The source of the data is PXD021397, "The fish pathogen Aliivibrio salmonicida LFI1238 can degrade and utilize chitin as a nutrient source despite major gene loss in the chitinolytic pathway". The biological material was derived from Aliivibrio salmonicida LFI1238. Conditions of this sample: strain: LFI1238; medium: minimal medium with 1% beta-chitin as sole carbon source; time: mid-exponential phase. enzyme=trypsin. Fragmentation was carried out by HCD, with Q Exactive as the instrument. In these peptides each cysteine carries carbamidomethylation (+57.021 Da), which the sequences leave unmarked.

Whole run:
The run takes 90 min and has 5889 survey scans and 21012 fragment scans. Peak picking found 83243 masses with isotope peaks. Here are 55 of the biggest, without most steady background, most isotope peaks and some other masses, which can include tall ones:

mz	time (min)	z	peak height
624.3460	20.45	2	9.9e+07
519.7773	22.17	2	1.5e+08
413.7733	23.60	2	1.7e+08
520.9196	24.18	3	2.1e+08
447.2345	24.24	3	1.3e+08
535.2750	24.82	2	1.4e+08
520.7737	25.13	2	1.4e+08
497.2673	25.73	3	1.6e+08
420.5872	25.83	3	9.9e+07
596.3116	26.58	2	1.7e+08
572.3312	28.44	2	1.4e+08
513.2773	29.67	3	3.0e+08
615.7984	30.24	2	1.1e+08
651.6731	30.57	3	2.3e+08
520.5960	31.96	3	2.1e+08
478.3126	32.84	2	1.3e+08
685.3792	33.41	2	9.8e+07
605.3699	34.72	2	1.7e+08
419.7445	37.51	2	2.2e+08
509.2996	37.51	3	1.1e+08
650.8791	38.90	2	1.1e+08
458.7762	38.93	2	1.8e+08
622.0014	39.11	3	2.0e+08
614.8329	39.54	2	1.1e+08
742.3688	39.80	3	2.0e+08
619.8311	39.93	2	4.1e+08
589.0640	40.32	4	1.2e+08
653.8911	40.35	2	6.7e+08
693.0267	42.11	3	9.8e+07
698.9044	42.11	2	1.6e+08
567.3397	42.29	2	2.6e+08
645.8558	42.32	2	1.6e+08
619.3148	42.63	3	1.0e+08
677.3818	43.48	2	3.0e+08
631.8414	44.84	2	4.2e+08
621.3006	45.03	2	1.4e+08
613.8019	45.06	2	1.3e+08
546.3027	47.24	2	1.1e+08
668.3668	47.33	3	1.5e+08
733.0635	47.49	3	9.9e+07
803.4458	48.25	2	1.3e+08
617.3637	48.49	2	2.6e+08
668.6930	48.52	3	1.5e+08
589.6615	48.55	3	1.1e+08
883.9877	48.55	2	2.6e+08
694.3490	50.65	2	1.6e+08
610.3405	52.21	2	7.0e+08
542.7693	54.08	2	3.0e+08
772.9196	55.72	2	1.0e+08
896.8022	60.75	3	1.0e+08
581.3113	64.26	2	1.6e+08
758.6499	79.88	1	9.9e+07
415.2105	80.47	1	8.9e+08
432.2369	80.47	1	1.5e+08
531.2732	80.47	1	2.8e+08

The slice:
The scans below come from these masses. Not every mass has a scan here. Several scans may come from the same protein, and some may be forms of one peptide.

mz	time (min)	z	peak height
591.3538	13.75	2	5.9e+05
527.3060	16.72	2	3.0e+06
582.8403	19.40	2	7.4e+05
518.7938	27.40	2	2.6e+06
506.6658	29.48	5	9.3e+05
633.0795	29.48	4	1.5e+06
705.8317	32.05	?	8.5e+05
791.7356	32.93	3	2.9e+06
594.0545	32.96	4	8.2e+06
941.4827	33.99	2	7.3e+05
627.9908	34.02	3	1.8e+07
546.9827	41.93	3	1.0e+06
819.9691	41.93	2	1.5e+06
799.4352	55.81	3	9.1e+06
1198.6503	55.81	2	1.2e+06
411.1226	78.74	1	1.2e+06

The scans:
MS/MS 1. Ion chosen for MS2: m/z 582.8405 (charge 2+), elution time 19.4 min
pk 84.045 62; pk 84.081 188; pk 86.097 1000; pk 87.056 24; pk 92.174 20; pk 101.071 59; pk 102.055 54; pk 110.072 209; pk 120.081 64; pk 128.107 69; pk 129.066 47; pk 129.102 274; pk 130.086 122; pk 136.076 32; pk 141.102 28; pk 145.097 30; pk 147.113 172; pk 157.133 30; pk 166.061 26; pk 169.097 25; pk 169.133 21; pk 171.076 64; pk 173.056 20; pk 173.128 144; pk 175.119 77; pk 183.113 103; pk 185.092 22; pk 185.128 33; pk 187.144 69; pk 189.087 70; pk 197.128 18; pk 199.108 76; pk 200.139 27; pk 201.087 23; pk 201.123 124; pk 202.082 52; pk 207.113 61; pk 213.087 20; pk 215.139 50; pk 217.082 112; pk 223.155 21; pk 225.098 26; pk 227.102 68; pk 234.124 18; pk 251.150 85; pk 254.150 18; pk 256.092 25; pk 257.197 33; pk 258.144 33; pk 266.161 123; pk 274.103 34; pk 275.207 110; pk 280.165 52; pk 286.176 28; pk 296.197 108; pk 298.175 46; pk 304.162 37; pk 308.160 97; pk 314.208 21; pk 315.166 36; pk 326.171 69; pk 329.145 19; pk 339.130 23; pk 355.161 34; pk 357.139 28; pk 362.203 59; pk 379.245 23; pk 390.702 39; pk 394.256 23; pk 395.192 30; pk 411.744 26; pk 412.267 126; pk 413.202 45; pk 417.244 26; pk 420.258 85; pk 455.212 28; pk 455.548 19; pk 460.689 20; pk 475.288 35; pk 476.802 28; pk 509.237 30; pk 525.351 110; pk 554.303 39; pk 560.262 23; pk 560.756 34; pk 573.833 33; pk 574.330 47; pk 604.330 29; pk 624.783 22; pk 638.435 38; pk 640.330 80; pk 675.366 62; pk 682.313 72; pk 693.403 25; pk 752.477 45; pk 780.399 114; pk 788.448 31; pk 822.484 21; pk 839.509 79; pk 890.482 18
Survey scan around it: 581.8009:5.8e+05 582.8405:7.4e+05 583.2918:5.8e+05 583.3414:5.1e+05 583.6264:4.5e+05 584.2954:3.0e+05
Possible sequences: {"(pyro)-QTISNIIHKK": 0.99}
Assignments:
| m/z | ion |
|---|---|
| 84.045 | a1 |
| 84.081 | imm. K-17 |
| 86.097 | imm. L/I |
| 87.056 | imm. N |
| 101.071 | imm. Q |
| 110.072 | imm. H |
| 129.102 | y1-18 |
| 130.086 | y1-17 |
| 147.113 | y1 |
| 173.128 | IS-28 internal |
| 183.113 | IS-18 internal |
| 185.092 | a2 |
| 187.144 | TI-28 internal |
| 197.128 | TI-18 internal |
| 201.123 | IS internal |
| 202.082 | SN internal |
| 213.087 | b2 |
| 215.139 | TI internal |
| 223.155 | IH-28 internal |
| 251.150 | IH internal |
| 257.197 | y2-18 |
| 266.161 | HK internal |
| 275.207 | y2 |
| 298.175 | a3 |
| 308.160 | b3-18 |
| 315.166 | ISN internal |
| 326.171 | b3 |
| 379.245 | IHK internal |
| 394.256 | y3-18 |
| 395.192 | b4-18 |
| 411.744 | y7-17^2+ |
| 412.267 | y3 |
| 413.202 | b4 |
| 420.258 | y7^2+ |
| 476.802 | y8^2+ |
| 509.237 | b5-18 |
| 525.351 | y4 |
| 573.833 | precursor-18^2+ |
| 574.330 | precursor-17^2+ |
| 638.435 | y5 |
| 640.330 | b6 |
| 752.477 | y6 |
| 822.484 | y7-17 |
| 839.509 | y7 |
Probable co-eluting peptide: TDGTLAEISQK (2+, m/z 581.80): b2 217.082, b3 274.103, y3 362.203, y4 475.288, y5 604.330, y6 675.366, y7 788.448

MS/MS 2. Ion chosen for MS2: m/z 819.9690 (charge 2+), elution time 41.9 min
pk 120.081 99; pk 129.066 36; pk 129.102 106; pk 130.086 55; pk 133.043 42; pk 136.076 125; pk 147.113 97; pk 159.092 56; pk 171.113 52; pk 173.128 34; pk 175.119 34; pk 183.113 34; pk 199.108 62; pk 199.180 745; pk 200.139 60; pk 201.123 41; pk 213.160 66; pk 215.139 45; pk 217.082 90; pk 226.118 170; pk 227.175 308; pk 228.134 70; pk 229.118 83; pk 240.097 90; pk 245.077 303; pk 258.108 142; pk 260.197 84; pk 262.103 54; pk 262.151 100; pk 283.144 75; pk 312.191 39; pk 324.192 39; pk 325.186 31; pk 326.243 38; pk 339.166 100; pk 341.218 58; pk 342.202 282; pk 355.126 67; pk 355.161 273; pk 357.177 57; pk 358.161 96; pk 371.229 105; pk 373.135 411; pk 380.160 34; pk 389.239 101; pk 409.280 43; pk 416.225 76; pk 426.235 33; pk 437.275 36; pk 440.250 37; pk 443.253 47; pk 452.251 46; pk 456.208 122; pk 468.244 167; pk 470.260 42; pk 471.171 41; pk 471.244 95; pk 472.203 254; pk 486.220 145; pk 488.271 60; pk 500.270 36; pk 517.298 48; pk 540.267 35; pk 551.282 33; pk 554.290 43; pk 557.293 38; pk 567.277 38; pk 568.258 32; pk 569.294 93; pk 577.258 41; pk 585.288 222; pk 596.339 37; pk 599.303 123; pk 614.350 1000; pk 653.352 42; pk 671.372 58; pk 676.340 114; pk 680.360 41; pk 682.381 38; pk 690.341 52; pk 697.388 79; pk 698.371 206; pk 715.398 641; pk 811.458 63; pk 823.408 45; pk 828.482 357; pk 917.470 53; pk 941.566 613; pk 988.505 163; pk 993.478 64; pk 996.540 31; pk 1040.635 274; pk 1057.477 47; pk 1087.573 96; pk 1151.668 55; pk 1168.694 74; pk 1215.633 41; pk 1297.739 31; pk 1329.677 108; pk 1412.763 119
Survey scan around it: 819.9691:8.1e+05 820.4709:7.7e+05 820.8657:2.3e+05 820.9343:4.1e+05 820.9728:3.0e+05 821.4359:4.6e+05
Possible sequences: {"IIDEQVLITPQELK": 0.99}
Assignments:
| m/z | ion |
|---|---|
| 129.102 | y1-18 |
| 130.086 | y1-17 |
| 147.113 | y1 |
| 171.113 | TP-28 internal |
| 199.108 | TP internal |
| 199.180 | a2 |
| 200.139 | QV-28 internal |
| 201.123 | ID-28 internal |
| 213.160 | VL internal |
| 215.139 | IT internal |
| 217.082 | DE-28 internal |
| 226.118 | PQ internal |
| 227.175 | b2 |
| 228.134 | QV internal |
| 229.118 | ID internal |
| 240.097 | EQ-18 internal |
| 245.077 | DE internal |
| 258.108 | EQ internal |
| 260.197 | y2 |
| 312.191 | ITP internal |
| 324.192 | b3-18 |
| 326.243 | VLI internal |
| 339.166 | EQV-18 internal |
| 341.218 | QVL internal |
| 342.202 | b3 |
| 355.126 | DEQ-18 internal |
| 355.161 | PQE internal |
| 357.177 | EQV internal |
| 358.161 | IDE internal |
| 371.229 | y3-18 |
| 373.135 | DEQ internal |
| 389.239 | y3 |
| 440.250 | ITPQ internal |
| 443.253 | a4 |
| 456.208 | TPQE internal |
| 468.244 | PQEL internal |
| 470.260 | EQVL internal |
| 471.244 | b4 |
| 472.203 | DEQV internal |
| 486.220 | IDEQ internal |
| 500.270 | y4-17 |
| 517.298 | y4 |
| 596.339 | y5-18 |
| 599.303 | b5 |
| 614.350 | y5 |
| 680.360 | b6-18 |
| 697.388 | y6-18 |
| 698.371 | b6 |
| 715.398 | y6 |
| 811.458 | b7 |
| 828.482 | y7 |
| 941.566 | y8 |
| 1040.635 | y9 |
| 1151.668 | y10-17 |
| 1168.694 | y10 |
| 1297.739 | y11 |
| 1412.763 | y12 |

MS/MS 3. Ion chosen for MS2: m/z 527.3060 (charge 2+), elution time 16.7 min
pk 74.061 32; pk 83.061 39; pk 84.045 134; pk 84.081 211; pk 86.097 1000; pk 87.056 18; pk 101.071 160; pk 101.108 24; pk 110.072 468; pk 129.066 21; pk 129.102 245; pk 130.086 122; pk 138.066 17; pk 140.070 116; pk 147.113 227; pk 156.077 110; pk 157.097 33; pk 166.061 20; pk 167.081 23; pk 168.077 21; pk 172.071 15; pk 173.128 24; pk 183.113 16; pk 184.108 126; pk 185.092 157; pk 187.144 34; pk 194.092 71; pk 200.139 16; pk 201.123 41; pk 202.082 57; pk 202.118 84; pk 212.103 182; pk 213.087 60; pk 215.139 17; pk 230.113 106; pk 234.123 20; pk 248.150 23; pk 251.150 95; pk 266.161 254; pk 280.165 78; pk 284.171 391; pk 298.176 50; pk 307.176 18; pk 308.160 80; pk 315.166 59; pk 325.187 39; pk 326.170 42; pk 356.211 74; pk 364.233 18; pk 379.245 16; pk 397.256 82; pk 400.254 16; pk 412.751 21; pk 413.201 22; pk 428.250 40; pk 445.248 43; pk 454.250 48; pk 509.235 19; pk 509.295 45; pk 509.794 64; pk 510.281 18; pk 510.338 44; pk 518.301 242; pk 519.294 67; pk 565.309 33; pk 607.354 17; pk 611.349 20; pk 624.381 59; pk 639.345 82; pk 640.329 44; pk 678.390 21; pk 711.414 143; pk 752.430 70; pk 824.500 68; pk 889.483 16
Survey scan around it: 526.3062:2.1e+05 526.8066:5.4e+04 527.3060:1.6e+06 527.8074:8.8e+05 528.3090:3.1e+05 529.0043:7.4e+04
Possible sequences: {"QTISNIIHK": 0.99}
Assignments:
| m/z | ion |
|---|---|
| 74.061 | imm. T |
| 84.045 | imm. Q-17 |
| 84.081 | imm. K-17 |
| 86.097 | imm. L/I |
| 87.056 | imm. N |
| 101.071 | a1 |
| 101.108 | imm. K |
| 110.072 | imm. H |
| 129.102 | y1-18 |
| 130.086 | y1-17 |
| 147.113 | y1 |
| 173.128 | IS-28 internal |
| 183.113 | IS-18 internal |
| 187.144 | TI-28 internal |
| 201.123 | IS internal |
| 202.082 | SN internal |
| 202.118 | a2 |
| 212.103 | b2-18 |
| 213.087 | b2-17 |
| 215.139 | TI internal |
| 230.113 | b2 |
| 251.150 | IH internal |
| 266.161 | y2-18 |
| 284.171 | y2 |
| 315.166 | ISN internal |
| 325.187 | b3-18 |
| 326.170 | b3-17 |
| 356.211 | y6^2+ |
| 364.233 | IIH internal |
| 379.245 | y3-18 |
| 397.256 | y3 |
| 412.751 | y7^2+ |
| 413.201 | b4-17 |
| 428.250 | ISNI internal |
| 445.248 | b8-18^2+ |
| 454.250 | b8^2+ |
| 510.338 | y4 |
| 518.301 | precursor-18^2+ |
| 607.354 | y5-17 |
| 624.381 | y5 |
| 639.345 | b6-18 |
| 640.329 | b6-17 |
| 711.414 | y6 |
| 752.430 | b7-18 |
| 824.500 | y7 |
| 889.483 | b8-18 |

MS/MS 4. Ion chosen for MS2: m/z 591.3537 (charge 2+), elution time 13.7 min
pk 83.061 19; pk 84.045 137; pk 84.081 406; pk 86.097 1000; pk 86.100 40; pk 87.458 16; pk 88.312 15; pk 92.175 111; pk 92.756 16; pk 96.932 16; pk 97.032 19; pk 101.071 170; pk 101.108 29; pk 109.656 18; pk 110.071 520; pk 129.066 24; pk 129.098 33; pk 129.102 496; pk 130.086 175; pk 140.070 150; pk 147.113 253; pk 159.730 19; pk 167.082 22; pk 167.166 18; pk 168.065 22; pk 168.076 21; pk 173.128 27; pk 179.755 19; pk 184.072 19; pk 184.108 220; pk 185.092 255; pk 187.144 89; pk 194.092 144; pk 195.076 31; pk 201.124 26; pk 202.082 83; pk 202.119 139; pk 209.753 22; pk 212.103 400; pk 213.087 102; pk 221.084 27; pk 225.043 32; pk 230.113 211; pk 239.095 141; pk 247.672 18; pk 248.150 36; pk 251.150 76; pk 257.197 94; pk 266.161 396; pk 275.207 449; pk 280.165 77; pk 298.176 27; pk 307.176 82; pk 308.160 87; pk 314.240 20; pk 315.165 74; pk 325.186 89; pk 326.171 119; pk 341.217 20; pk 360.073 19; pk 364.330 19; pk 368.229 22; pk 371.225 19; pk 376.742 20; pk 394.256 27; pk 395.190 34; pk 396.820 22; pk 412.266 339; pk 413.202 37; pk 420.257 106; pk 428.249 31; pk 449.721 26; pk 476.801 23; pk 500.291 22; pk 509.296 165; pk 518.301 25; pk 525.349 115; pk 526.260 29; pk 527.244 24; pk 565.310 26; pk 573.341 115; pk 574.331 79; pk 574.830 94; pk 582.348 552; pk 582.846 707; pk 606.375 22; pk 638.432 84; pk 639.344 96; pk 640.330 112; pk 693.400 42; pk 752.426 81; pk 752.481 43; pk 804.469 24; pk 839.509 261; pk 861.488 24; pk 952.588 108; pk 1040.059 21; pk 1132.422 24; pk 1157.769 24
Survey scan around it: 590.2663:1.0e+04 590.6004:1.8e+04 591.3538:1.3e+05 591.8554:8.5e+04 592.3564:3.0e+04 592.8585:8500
Compared with scan 1, the neutral mass is about 17.03 Da heavier. Shared peaks include that scan's y2, y3, y4, y5, y6, y7, y7^2+ and y8^2+. Shifted by that mass: scan 1's b2 to 230.113.
Possible sequences: {"QTISNIIHKK": 0.99}
Assignments:
| m/z | ion |
|---|---|
| 84.045 | imm. Q-17 |
| 84.081 | imm. K-17 |
| 86.097 | imm. L/I |
| 101.071 | a1 |
| 101.108 | imm. K |
| 110.071 | imm. H |
| 129.102 | y1-18 |
| 130.086 | y1-17 |
| 147.113 | y1 |
| 173.128 | IS-28 internal |
| 184.072 | SN-18 internal |
| 201.124 | IS internal |
| 202.082 | SN internal |
| 202.119 | a2 |
| 212.103 | b2-18 |
| 213.087 | b2-17 |
| 230.113 | b2 |
| 251.150 | IH internal |
| 257.197 | y2-18 |
| 266.161 | HK internal |
| 275.207 | y2 |
| 315.165 | ISN internal |
| 325.186 | b3-18 |
| 326.171 | b3-17 |
| 341.217 | NII internal |
| 368.229 | y6-17^2+ |
| 376.742 | y6^2+ |
| 394.256 | y3-18 |
| 412.266 | y3 |
| 413.202 | b4-17 |
| 420.257 | y7^2+ |
| 428.249 | ISNI internal |
| 476.801 | y8^2+ |
| 509.296 | b9-18^2+ |
| 518.301 | b9^2+ |
| 525.349 | y4 |
| 526.260 | b5-18 |
| 527.244 | b5-17 |
| 582.348 | precursor-18^2+ |
| 582.846 | precursor-18^2+ iso1 |
| 638.432 | y5 |
| 639.344 | b6-18 |
| 640.330 | b6-17 |
| 752.426 | b7-18 |
| 752.481 | y6 |
| 839.509 | y7 |
| 952.588 | y8 |

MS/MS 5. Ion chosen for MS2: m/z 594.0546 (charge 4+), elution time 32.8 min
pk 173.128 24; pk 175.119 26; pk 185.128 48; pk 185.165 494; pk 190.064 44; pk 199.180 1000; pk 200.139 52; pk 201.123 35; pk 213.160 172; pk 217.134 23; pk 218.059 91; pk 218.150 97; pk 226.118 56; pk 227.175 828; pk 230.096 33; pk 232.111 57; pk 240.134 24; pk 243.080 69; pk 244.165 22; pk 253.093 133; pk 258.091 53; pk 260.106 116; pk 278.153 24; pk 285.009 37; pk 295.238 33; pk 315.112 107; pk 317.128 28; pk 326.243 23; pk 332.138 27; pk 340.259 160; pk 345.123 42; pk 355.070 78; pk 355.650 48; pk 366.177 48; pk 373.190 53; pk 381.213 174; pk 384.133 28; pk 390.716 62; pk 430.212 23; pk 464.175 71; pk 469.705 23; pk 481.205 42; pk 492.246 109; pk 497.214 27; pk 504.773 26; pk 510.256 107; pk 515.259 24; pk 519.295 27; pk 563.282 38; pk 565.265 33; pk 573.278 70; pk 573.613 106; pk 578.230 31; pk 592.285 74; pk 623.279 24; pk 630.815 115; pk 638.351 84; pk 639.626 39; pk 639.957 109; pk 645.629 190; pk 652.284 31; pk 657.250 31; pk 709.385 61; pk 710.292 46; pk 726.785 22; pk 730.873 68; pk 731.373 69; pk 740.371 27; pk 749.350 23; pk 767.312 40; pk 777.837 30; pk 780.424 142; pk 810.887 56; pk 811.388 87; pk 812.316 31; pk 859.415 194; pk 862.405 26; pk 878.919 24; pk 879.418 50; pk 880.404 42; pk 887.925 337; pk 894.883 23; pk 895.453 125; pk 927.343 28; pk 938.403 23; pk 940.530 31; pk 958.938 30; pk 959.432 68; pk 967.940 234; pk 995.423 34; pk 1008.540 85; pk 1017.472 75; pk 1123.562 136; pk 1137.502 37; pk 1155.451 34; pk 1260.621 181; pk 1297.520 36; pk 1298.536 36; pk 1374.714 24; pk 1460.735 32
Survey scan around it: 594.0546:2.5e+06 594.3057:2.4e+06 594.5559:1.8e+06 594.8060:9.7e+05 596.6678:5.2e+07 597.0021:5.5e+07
Possible sequences: {"LLIVCGPCSIHDIDAAKEYAK": 0.99}
Assignments:
| m/z | ion |
|---|---|
| 185.165 | IV-28 internal |
| 190.064 | CG-28 internal |
| 199.180 | a2 |
| 200.139 | y2-18 |
| 201.123 | y2-17 |
| 213.160 | IV internal |
| 218.059 | CG internal |
| 218.150 | y2 |
| 227.175 | b2 |
| 230.096 | PC-28 internal |
| 232.111 | VC-28 internal |
| 253.093 | HD internal |
| 258.091 | PC internal |
| 260.106 | VC internal |
| 315.112 | CGP internal |
| 317.128 | VCG internal |
| 326.243 | LIV internal |
| 340.259 | b3 |
| 345.123 | PCS internal |
| 366.177 | IHD internal |
| 373.190 | IVC internal |
| 381.213 | y3 |
| 390.716 | y7^2+ |
| 430.212 | IVCG internal |
| 481.205 | HDID internal |
| 492.246 | y4-18 |
| 504.773 | y9^2+ |
| 510.256 | y4 |
| 573.278 | y15^3+ |
| 573.613 | y15^3+ iso1 |
| 592.285 | y16^3+ |
| 630.815 | y11^2+ |
| 638.351 | y5 |
| 645.629 | y17^3+ |
| 709.385 | y6 |
| 710.292 | PCSIHD internal |
| 730.873 | y13^2+ |
| 731.373 | y13^2+ iso1 |
| 780.424 | y7 |
| 810.887 | y14^2+ |
| 811.388 | y14^2+ iso1 |
| 859.415 | y15^2+ |
| 878.919 | y16-18^2+ |
| 879.418 | y16-17^2+ |
| 887.925 | y16^2+ |
| 895.453 | y8 |
| 958.938 | y17-18^2+ |
| 959.432 | y17-17^2+ |
| 967.940 | y17^2+ |
| 1008.540 | y9 |
| 1017.472 | y18^2+ |
| 1123.562 | y10 |
| 1260.621 | y11 |
| 1460.735 | y13 |

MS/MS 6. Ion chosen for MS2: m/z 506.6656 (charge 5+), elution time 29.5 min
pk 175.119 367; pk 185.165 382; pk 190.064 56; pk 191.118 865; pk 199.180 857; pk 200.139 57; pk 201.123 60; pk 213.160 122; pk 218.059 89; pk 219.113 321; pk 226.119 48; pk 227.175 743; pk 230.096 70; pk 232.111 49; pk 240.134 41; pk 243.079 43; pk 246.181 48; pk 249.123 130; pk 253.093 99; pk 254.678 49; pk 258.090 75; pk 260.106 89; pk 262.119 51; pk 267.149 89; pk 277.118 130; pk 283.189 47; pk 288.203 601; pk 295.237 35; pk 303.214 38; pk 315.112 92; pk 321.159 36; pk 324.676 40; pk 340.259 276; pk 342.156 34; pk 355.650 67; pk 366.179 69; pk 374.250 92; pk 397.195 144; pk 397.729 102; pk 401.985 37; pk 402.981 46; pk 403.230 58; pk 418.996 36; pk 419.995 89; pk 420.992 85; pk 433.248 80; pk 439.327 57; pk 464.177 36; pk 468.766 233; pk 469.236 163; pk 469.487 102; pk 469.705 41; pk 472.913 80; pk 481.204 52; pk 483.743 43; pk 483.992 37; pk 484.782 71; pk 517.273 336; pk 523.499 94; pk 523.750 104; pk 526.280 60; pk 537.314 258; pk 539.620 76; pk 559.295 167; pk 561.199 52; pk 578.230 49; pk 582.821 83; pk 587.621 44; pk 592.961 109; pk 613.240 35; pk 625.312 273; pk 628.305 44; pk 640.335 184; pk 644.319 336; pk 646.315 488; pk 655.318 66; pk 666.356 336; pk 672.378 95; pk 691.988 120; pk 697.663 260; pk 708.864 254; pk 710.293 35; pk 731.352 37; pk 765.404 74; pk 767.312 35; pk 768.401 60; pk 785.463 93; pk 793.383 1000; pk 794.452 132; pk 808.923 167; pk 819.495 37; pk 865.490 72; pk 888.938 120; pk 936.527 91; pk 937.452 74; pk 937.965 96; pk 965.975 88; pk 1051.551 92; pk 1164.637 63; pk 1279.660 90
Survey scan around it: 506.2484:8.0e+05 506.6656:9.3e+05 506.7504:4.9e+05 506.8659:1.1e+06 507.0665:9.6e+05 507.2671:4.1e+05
Compared with scan 5, this peptide measures about 156.10 Da heavier. Shared peaks include scan 5's b2 and b3. Moved by the same mass: scan 5's y2 to 374.250 (y3 here), y3 to 537.314 (y4 here), y4 to 666.356 (y5 here), y5 to 794.452 (y6 here), y6 to 865.490 (y7 here).
Possible sequences: {"LLIVCGPCSIHDIDAAKEYAKR": 0.99}
Assignments:
| m/z | ion |
|---|---|
| 175.119 | y1 |
| 185.165 | IV-28 internal |
| 190.064 | CG-28 internal |
| 199.180 | a2 |
| 200.139 | AK internal |
| 201.123 | SI internal |
| 213.160 | IV internal |
| 218.059 | CG internal |
| 227.175 | b2 |
| 230.096 | PC-28 internal |
| 232.111 | VC-28 internal |
| 253.093 | HD internal |
| 258.090 | PC internal |
| 260.106 | VC internal |
| 303.214 | y2 |
| 315.112 | CGP internal |
| 324.676 | y5-18^2+ |
| 340.259 | b3 |
| 374.250 | y3 |
| 397.729 | y6^2+ |
| 433.248 | y7^2+ |
| 439.327 | b4 |
| 468.766 | y8^2+ |
| 472.913 | y12^3+ |
| 481.204 | HDID internal |
| 517.273 | y9-18^2+ |
| 526.280 | y9^2+ |
| 537.314 | y4 |
| 539.620 | y14^3+ |
| 582.821 | y10^2+ |
| 592.961 | y15^3+ |
| 625.312 | y16^3+ |
| 640.335 | y11^2+ |
| 644.319 | y17^3+ |
| 666.356 | y5 |
| 697.663 | y18^3+ |
| 708.864 | y12^2+ |
| 710.293 | PCSIHD internal |
| 765.404 | y13^2+ |
| 794.452 | y6 |
| 808.923 | y14^2+ |
| 865.490 | y7 |
| 888.938 | y15^2+ |
| 936.527 | y8 |
| 965.975 | y17^2+ |
| 1051.551 | y9 |
| 1164.637 | y10 |
| 1279.660 | y11 |
Probable co-eluting peptide: AFFENDLR (2+, m/z 506.25): b2 219.113, y2 288.203, b3 366.179, y3 403.230, y5 646.315, y6 793.383

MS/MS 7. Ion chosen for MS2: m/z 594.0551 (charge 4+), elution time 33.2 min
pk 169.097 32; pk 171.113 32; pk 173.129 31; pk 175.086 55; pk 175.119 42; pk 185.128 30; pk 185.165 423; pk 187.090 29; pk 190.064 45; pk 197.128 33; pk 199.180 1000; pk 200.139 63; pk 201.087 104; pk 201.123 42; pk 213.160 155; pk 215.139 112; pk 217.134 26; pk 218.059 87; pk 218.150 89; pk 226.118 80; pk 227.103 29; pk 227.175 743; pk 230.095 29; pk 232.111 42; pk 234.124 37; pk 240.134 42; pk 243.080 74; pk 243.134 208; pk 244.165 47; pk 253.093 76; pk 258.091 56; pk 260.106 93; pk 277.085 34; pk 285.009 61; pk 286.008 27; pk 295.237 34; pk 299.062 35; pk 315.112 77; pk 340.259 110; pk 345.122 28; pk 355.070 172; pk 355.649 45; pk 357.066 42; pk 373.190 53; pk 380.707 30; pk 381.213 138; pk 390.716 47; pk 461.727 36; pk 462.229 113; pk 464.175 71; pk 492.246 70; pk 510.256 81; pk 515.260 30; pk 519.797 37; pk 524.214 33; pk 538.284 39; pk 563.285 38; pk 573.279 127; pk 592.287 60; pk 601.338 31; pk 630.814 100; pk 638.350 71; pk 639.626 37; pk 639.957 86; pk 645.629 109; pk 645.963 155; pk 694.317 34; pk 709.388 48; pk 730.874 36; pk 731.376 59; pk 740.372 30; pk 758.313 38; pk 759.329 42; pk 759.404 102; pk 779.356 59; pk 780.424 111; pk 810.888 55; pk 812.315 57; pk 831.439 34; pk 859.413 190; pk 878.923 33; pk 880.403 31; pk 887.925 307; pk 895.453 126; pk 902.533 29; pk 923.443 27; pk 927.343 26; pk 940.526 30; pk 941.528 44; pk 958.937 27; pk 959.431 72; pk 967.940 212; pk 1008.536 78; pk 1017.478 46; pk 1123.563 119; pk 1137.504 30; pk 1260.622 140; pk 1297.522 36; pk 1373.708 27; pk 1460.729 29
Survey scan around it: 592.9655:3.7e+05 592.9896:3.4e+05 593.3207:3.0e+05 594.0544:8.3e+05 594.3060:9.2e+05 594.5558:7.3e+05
The same precursor as scan 5 and at about the same time. Shared peaks include that scan's y14^2+, y15^2+, y15^3+, y16^2+, y16^3+, y17^2+, y17^3+ and y18^2+.
Possible sequences: {"LLIVCGPCSIHDIDAAKEYAK": 0.99}
Assignments:
| m/z | ion |
|---|---|
| 185.165 | IV-28 internal |
| 190.064 | CG-28 internal |
| 199.180 | a2 |
| 200.139 | y2-18 |
| 201.123 | y2-17 |
| 213.160 | IV internal |
| 218.059 | CG internal |
| 218.150 | y2 |
| 227.175 | b2 |
| 230.095 | PC-28 internal |
| 232.111 | VC-28 internal |
| 253.093 | HD internal |
| 258.091 | PC internal |
| 260.106 | VC internal |
| 315.112 | CGP internal |
| 340.259 | b3 |
| 345.122 | PCS internal |
| 373.190 | IVC internal |
| 381.213 | y3 |
| 390.716 | y7^2+ |
| 492.246 | y4-18 |
| 510.256 | y4 |
| 573.279 | y15^3+ |
| 592.287 | y16^3+ |
| 630.814 | y11^2+ |
| 638.350 | y5 |
| 645.629 | y17^3+ |
| 645.963 | y17^3+ iso1 |
| 709.388 | y6 |
| 730.874 | y13^2+ |
| 731.376 | y13^2+ iso1 |
| 780.424 | y7 |
| 810.888 | y14^2+ |
| 859.413 | y15^2+ |
| 878.923 | y16-18^2+ |
| 887.925 | y16^2+ |
| 895.453 | y8 |
| 958.937 | y17-18^2+ |
| 959.431 | y17-17^2+ |
| 967.940 | y17^2+ |
| 1008.536 | y9 |
| 1017.478 | y18^2+ |
| 1123.563 | y10 |
| 1260.622 | y11 |
| 1373.708 | y12 |
| 1460.729 | y13 |

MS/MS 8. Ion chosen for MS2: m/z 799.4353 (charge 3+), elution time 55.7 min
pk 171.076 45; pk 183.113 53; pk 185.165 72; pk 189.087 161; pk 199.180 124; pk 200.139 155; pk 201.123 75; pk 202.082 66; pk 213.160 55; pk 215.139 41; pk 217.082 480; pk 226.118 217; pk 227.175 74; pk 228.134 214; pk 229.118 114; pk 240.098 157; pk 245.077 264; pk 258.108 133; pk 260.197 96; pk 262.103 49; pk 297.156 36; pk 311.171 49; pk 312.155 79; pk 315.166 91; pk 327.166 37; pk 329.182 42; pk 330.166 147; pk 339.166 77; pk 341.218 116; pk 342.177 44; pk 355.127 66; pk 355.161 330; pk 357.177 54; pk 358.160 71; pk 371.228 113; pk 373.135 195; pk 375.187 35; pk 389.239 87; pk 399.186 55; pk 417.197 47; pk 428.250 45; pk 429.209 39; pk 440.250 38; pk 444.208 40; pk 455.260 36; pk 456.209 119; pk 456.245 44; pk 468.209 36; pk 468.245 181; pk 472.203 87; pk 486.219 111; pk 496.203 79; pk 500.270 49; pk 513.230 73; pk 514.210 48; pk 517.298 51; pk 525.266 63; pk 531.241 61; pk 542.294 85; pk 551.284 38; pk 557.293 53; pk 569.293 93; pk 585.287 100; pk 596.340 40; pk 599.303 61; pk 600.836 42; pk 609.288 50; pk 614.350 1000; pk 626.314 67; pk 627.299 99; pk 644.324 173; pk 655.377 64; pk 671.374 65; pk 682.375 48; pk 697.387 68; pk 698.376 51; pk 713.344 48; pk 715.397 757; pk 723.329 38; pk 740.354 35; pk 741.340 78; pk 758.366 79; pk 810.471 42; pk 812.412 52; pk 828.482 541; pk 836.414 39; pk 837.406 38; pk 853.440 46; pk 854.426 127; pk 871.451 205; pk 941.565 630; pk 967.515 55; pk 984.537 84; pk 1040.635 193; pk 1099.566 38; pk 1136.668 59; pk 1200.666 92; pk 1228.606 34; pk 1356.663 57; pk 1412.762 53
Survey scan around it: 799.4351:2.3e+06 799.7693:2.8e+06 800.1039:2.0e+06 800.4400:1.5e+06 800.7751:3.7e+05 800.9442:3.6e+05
Against scan 2, the neutral mass is about 757.36 Da heavier. Recurring here: scan 2's y3, y4, y5, y6, y7, y8, y9 and y12. Shifted by that mass: that scan's b2 to 984.537 (b9 here), b3 to 1099.566 (b10 here), b4 to 1228.606 (b11 here), b5 to 1356.663 (b12 here).
Possible sequences: {"SELSNINIIDEQVLITPQELK": 0.99}
Assignments:
| m/z | ion |
|---|---|
| 183.113 | LS-18 internal |
| 185.165 | VL-28 internal |
| 189.087 | a2 |
| 199.180 | II-28 internal |
| 200.139 | NI-28 internal |
| 201.123 | LS internal |
| 202.082 | SN internal |
| 213.160 | VL internal |
| 215.139 | IT internal |
| 217.082 | b2 |
| 226.118 | PQ internal |
| 227.175 | II internal |
| 228.134 | NI internal |
| 229.118 | ID internal |
| 240.098 | EQ-18 internal |
| 245.077 | DE internal |
| 258.108 | EQ internal |
| 260.197 | y2 |
| 297.156 | LSN-18 internal |
| 312.155 | b3-18 |
| 315.166 | LSN internal |
| 327.166 | TPQ internal |
| 330.166 | b3 |
| 339.166 | EQV-18 internal |
| 341.218 | INI internal |
| 342.177 | NIN internal |
| 355.127 | DEQ-18 internal |
| 355.161 | PQE internal |
| 357.177 | EQV internal |
| 358.160 | IDE internal |
| 371.228 | y3-18 |
| 373.135 | DEQ internal |
| 389.239 | y3 |
| 399.186 | b4-18 |
| 417.197 | b4 |
| 428.250 | LSNI internal |
| 429.209 | SNIN internal |
| 440.250 | ITPQ internal |
| 444.208 | ELSN internal |
| 455.260 | NINI internal |
| 456.209 | TPQE internal |
| 456.245 | NIID internal |
| 468.245 | PQEL internal |
| 472.203 | DEQV internal |
| 486.219 | IDEQ internal |
| 500.270 | y4-17 |
| 513.230 | b5-18 |
| 514.210 | b5-17 |
| 517.298 | y4 |
| 531.241 | b5 |
| 596.340 | y5-18 |
| 614.350 | y5 |
| 626.314 | b6-18 |
| 627.299 | b6-17 |
| 644.324 | b6 |
| 697.387 | y6-18 |
| 698.376 | y6-17 |
| 715.397 | y6 |
| 740.354 | b7-18 |
| 741.340 | b7-17 |
| 758.366 | b7 |
| 810.471 | y7-18 |
| 828.482 | y7 |
| 853.440 | b8-18 |
| 854.426 | b8-17 |
| 871.451 | b8 |
| 941.565 | y8 |
| 967.515 | b9-17 |
| 984.537 | b9 |
| 1040.635 | y9 |
| 1099.566 | b10 |
| 1228.606 | b11 |
| 1356.663 | b12 |
| 1412.762 | y12 |

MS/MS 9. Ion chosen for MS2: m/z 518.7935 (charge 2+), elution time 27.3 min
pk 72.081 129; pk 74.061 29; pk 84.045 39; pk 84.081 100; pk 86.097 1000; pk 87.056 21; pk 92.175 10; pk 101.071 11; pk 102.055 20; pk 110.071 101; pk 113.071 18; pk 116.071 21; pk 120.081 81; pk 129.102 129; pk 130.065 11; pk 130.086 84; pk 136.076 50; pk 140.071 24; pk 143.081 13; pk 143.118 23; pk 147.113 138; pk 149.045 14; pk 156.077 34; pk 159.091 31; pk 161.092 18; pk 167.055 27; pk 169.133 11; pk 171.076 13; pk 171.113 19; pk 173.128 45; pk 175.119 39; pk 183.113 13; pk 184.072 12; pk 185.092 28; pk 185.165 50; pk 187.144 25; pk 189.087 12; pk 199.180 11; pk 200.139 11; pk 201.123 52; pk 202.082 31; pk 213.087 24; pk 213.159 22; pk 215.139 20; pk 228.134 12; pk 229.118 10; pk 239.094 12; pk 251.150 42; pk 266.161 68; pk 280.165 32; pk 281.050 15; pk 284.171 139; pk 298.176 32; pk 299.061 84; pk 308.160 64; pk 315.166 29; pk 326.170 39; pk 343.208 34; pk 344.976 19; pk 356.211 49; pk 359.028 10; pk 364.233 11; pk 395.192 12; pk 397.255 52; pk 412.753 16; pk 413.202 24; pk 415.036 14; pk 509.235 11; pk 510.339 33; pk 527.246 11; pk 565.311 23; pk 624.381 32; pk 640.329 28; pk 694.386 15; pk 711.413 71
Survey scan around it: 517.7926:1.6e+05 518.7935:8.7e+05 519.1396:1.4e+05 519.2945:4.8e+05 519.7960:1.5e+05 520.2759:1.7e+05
Relative to scan 3, the neutral mass is about 17.03 Da lighter. Shared peaks include that scan's y1, y2, y3, y4, y5, y6, y6^2+ and y7^2+. Moved by the same mass: that scan's b2 to 213.087.
Possible sequences: {"(pyro)-QTISNIIHK": 0.99}
Assignments:
| m/z | ion |
|---|---|
| 74.061 | imm. T |
| 84.045 | a1 |
| 84.081 | imm. K-17 |
| 86.097 | imm. L/I |
| 87.056 | imm. N |
| 101.071 | imm. Q |
| 110.071 | imm. H |
| 129.102 | y1-18 |
| 130.086 | y1-17 |
| 147.113 | y1 |
| 173.128 | IS-28 internal |
| 183.113 | IS-18 internal |
| 184.072 | SN-18 internal |
| 185.092 | a2 |
| 187.144 | TI-28 internal |
| 200.139 | NI-28 internal |
| 201.123 | IS internal |
| 202.082 | SN internal |
| 213.087 | b2 |
| 215.139 | TI internal |
| 228.134 | NI internal |
| 251.150 | IH internal |
| 266.161 | y2-18 |
| 284.171 | y2 |
| 298.176 | a3 |
| 308.160 | b3-18 |
| 315.166 | ISN internal |
| 326.170 | b3 |
| 356.211 | y6^2+ |
| 364.233 | IIH internal |
| 395.192 | b4-18 |
| 397.255 | y3 |
| 412.753 | y7^2+ |
| 413.202 | b4 |
| 509.235 | b5-18 |
| 510.339 | y4 |
| 527.246 | b5 |
| 624.381 | y5 |
| 640.329 | b6 |
| 694.386 | y6-17 |
| 711.413 | y6 |

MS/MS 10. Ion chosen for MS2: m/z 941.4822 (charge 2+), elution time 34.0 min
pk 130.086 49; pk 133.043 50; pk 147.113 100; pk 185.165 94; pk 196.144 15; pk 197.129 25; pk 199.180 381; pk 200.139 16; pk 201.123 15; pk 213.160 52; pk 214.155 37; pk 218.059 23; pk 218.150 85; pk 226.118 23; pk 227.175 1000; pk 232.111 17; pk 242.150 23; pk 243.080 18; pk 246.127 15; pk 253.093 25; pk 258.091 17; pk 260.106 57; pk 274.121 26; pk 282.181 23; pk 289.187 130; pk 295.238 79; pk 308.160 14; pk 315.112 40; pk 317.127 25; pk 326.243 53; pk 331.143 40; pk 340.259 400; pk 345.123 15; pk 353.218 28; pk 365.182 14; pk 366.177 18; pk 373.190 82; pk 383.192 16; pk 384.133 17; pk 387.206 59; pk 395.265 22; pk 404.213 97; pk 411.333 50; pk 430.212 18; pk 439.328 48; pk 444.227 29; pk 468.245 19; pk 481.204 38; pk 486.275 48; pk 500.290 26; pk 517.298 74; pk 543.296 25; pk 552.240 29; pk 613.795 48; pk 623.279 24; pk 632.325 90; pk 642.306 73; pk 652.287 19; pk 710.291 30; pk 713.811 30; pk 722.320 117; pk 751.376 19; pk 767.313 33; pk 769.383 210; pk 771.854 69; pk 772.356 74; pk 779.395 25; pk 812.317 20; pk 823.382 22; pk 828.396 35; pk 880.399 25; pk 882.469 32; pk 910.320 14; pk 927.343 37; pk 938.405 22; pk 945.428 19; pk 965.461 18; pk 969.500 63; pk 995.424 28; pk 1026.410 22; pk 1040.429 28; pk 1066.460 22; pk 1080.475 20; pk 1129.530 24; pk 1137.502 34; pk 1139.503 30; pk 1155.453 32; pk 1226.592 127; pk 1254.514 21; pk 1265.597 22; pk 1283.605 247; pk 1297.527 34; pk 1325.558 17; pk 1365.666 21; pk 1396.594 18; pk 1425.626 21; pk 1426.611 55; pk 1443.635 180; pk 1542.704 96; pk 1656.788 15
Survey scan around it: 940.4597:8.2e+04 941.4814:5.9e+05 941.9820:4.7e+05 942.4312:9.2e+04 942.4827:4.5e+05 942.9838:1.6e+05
Relative to scan 5, this peptide measures about 491.24 Da lighter. Recurring here: scan 5's b2, b3 and y2. Shifted by that mass: scan 5's y5 to 147.113 (y1 here), y7 to 289.187 (y3 here), y8 to 404.213 (y4 here), y9 to 517.298 (y5 here), y10 to 632.325 (y6 here).
Possible sequences: {"LLIVCGPCSIHDIDAAK": 0.99}
Assignments:
| m/z | ion |
|---|---|
| 130.086 | y1-17 |
| 133.043 | imm. C(cam) |
| 147.113 | y1 |
| 185.165 | IV-28 internal |
| 199.180 | a2 |
| 200.139 | y2-18 |
| 201.123 | y2-17 |
| 213.160 | IV internal |
| 218.059 | CG internal |
| 218.150 | y2 |
| 227.175 | b2 |
| 232.111 | VC-28 internal |
| 253.093 | HD internal |
| 258.091 | PC internal |
| 260.106 | VC internal |
| 289.187 | y3 |
| 315.112 | CGP internal |
| 317.127 | VCG internal |
| 326.243 | LIV internal |
| 340.259 | b3 |
| 345.123 | PCS internal |
| 366.177 | IHD internal |
| 373.190 | IVC internal |
| 404.213 | y4 |
| 411.333 | a4 |
| 430.212 | IVCG internal |
| 439.328 | b4 |
| 481.204 | HDID internal |
| 486.275 | LIVC internal |
| 517.298 | y5 |
| 613.795 | y11^2+ |
| 632.325 | y6 |
| 642.306 | y12^2+ |
| 710.291 | PCSIHD internal |
| 713.811 | y13-17^2+ |
| 722.320 | y13^2+ |
| 751.376 | y7-18 |
| 769.383 | y7 |
| 771.854 | y14^2+ |
| 772.356 | y14^2+ iso1 |
| 828.396 | y15^2+ |
| 882.469 | y8 |
| 969.500 | y9 |
| 1129.530 | y10 |
| 1226.592 | y11 |
| 1265.597 | y12-18 |
| 1283.605 | y12 |
| 1365.666 | b12 |
| 1425.626 | y13-18 |
| 1426.611 | y13-17 |
| 1443.635 | y13 |
| 1542.704 | y14 |

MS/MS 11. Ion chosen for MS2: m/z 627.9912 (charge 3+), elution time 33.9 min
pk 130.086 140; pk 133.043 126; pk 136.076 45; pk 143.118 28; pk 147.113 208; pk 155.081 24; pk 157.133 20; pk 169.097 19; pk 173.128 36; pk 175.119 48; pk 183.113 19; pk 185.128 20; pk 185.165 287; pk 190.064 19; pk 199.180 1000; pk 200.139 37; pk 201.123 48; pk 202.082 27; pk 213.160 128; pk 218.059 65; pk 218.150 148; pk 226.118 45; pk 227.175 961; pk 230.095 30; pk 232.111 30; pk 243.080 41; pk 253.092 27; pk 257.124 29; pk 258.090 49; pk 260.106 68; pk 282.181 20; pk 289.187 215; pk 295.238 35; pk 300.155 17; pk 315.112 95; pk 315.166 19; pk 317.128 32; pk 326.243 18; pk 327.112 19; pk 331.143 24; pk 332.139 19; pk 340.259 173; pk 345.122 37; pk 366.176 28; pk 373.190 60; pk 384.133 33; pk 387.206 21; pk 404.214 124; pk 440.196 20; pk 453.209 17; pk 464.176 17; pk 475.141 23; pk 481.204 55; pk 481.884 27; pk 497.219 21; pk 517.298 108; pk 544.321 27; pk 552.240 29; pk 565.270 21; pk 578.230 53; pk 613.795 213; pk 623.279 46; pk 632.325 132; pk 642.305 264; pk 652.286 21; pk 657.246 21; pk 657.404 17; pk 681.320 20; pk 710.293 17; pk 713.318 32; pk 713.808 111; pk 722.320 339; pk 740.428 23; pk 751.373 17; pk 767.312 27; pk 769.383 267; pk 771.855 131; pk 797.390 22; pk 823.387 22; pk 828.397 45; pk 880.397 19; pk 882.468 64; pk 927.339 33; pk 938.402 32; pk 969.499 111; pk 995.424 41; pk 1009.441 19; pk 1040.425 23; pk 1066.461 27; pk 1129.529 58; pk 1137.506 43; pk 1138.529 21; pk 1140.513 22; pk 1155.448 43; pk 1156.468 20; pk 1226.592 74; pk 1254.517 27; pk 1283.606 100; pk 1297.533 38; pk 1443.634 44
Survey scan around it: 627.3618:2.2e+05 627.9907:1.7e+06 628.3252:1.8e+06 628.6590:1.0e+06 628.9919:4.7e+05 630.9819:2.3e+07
The same neutral mass as scan 10, at another charge and at about the same time. Shared peaks include scan 10's y11, y11^2+, y12, y12^2+, y13, y13^2+, y14^2+ and y15^2+.
Possible sequences: {"LLIVCGPCSIHDIDAAK": 0.99}
Assignments:
| m/z | ion |
|---|---|
| 130.086 | y1-17 |
| 133.043 | imm. C(cam) |
| 147.113 | y1 |
| 155.081 | GP internal |
| 185.165 | IV-28 internal |
| 190.064 | CG-28 internal |
| 199.180 | a2 |
| 200.139 | y2-18 |
| 201.123 | y2-17 |
| 213.160 | IV internal |
| 218.059 | CG internal |
| 218.150 | y2 |
| 227.175 | b2 |
| 230.095 | PC-28 internal |
| 232.111 | VC-28 internal |
| 253.092 | HD internal |
| 258.090 | PC internal |
| 260.106 | VC internal |
| 289.187 | y3 |
| 300.155 | IDA internal |
| 315.112 | CGP internal |
| 317.128 | VCG internal |
| 326.243 | LIV internal |
| 327.112 | PCS-18 internal |
| 340.259 | b3 |
| 345.122 | PCS internal |
| 366.176 | IHD internal |
| 373.190 | IVC internal |
| 404.214 | y4 |
| 453.209 | SIHD internal |
| 475.141 | CGPC internal |
| 481.204 | HDID internal |
| 517.298 | y5 |
| 565.270 | y10^2+ |
| 613.795 | y11^2+ |
| 632.325 | y6 |
| 642.305 | y12^2+ |
| 710.293 | PCSIHD internal |
| 713.318 | y13-18^2+ |
| 713.808 | y13-17^2+ |
| 722.320 | y13^2+ |
| 751.373 | y7-18 |
| 769.383 | y7 |
| 771.855 | y14^2+ |
| 797.390 | b14^2+ |
| 828.397 | y15^2+ |
| 882.468 | y8 |
| 969.499 | y9 |
| 1129.529 | y10 |
| 1226.592 | y11 |
| 1283.606 | y12 |
| 1443.634 | y13 |

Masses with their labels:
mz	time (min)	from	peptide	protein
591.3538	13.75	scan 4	QTISNIIHKK	aroF
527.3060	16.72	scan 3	QTISNIIHK	aroF
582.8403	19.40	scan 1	(pyro)-QTISNIIHKK	aroF
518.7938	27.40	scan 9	(pyro)-QTISNIIHK	aroF
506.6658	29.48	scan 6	LLIVCGPCSIHDIDAAKEYAKR	aroF
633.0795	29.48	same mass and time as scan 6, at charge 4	LLIVCGPCSIHDIDAAKEYAKR	aroF
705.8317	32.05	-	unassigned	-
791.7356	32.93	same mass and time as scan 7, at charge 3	LLIVCGPCSIHDIDAAKEYAK	aroF
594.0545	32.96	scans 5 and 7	LLIVCGPCSIHDIDAAKEYAK	aroF
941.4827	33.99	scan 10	LLIVCGPCSIHDIDAAK	aroF
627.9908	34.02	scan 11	LLIVCGPCSIHDIDAAK	aroF
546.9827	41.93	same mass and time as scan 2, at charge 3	IIDEQVLITPQELK	aroF
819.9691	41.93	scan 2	IIDEQVLITPQELK	aroF
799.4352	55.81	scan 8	SELSNINIIDEQVLITPQELK	aroF
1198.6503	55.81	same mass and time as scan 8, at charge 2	SELSNINIIDEQVLITPQELK	aroF
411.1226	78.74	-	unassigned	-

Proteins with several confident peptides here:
- Scans 1, 2, 3, 4, 5, 6, 7, 8, 9, 10 and 11: 7 peptides of Phospho-2-dehydro-3-deoxyheptonate aldolase (aroF, B6EGC3). These scans cover residues 4-24, 42-51 and 55-76 of its 357 residues.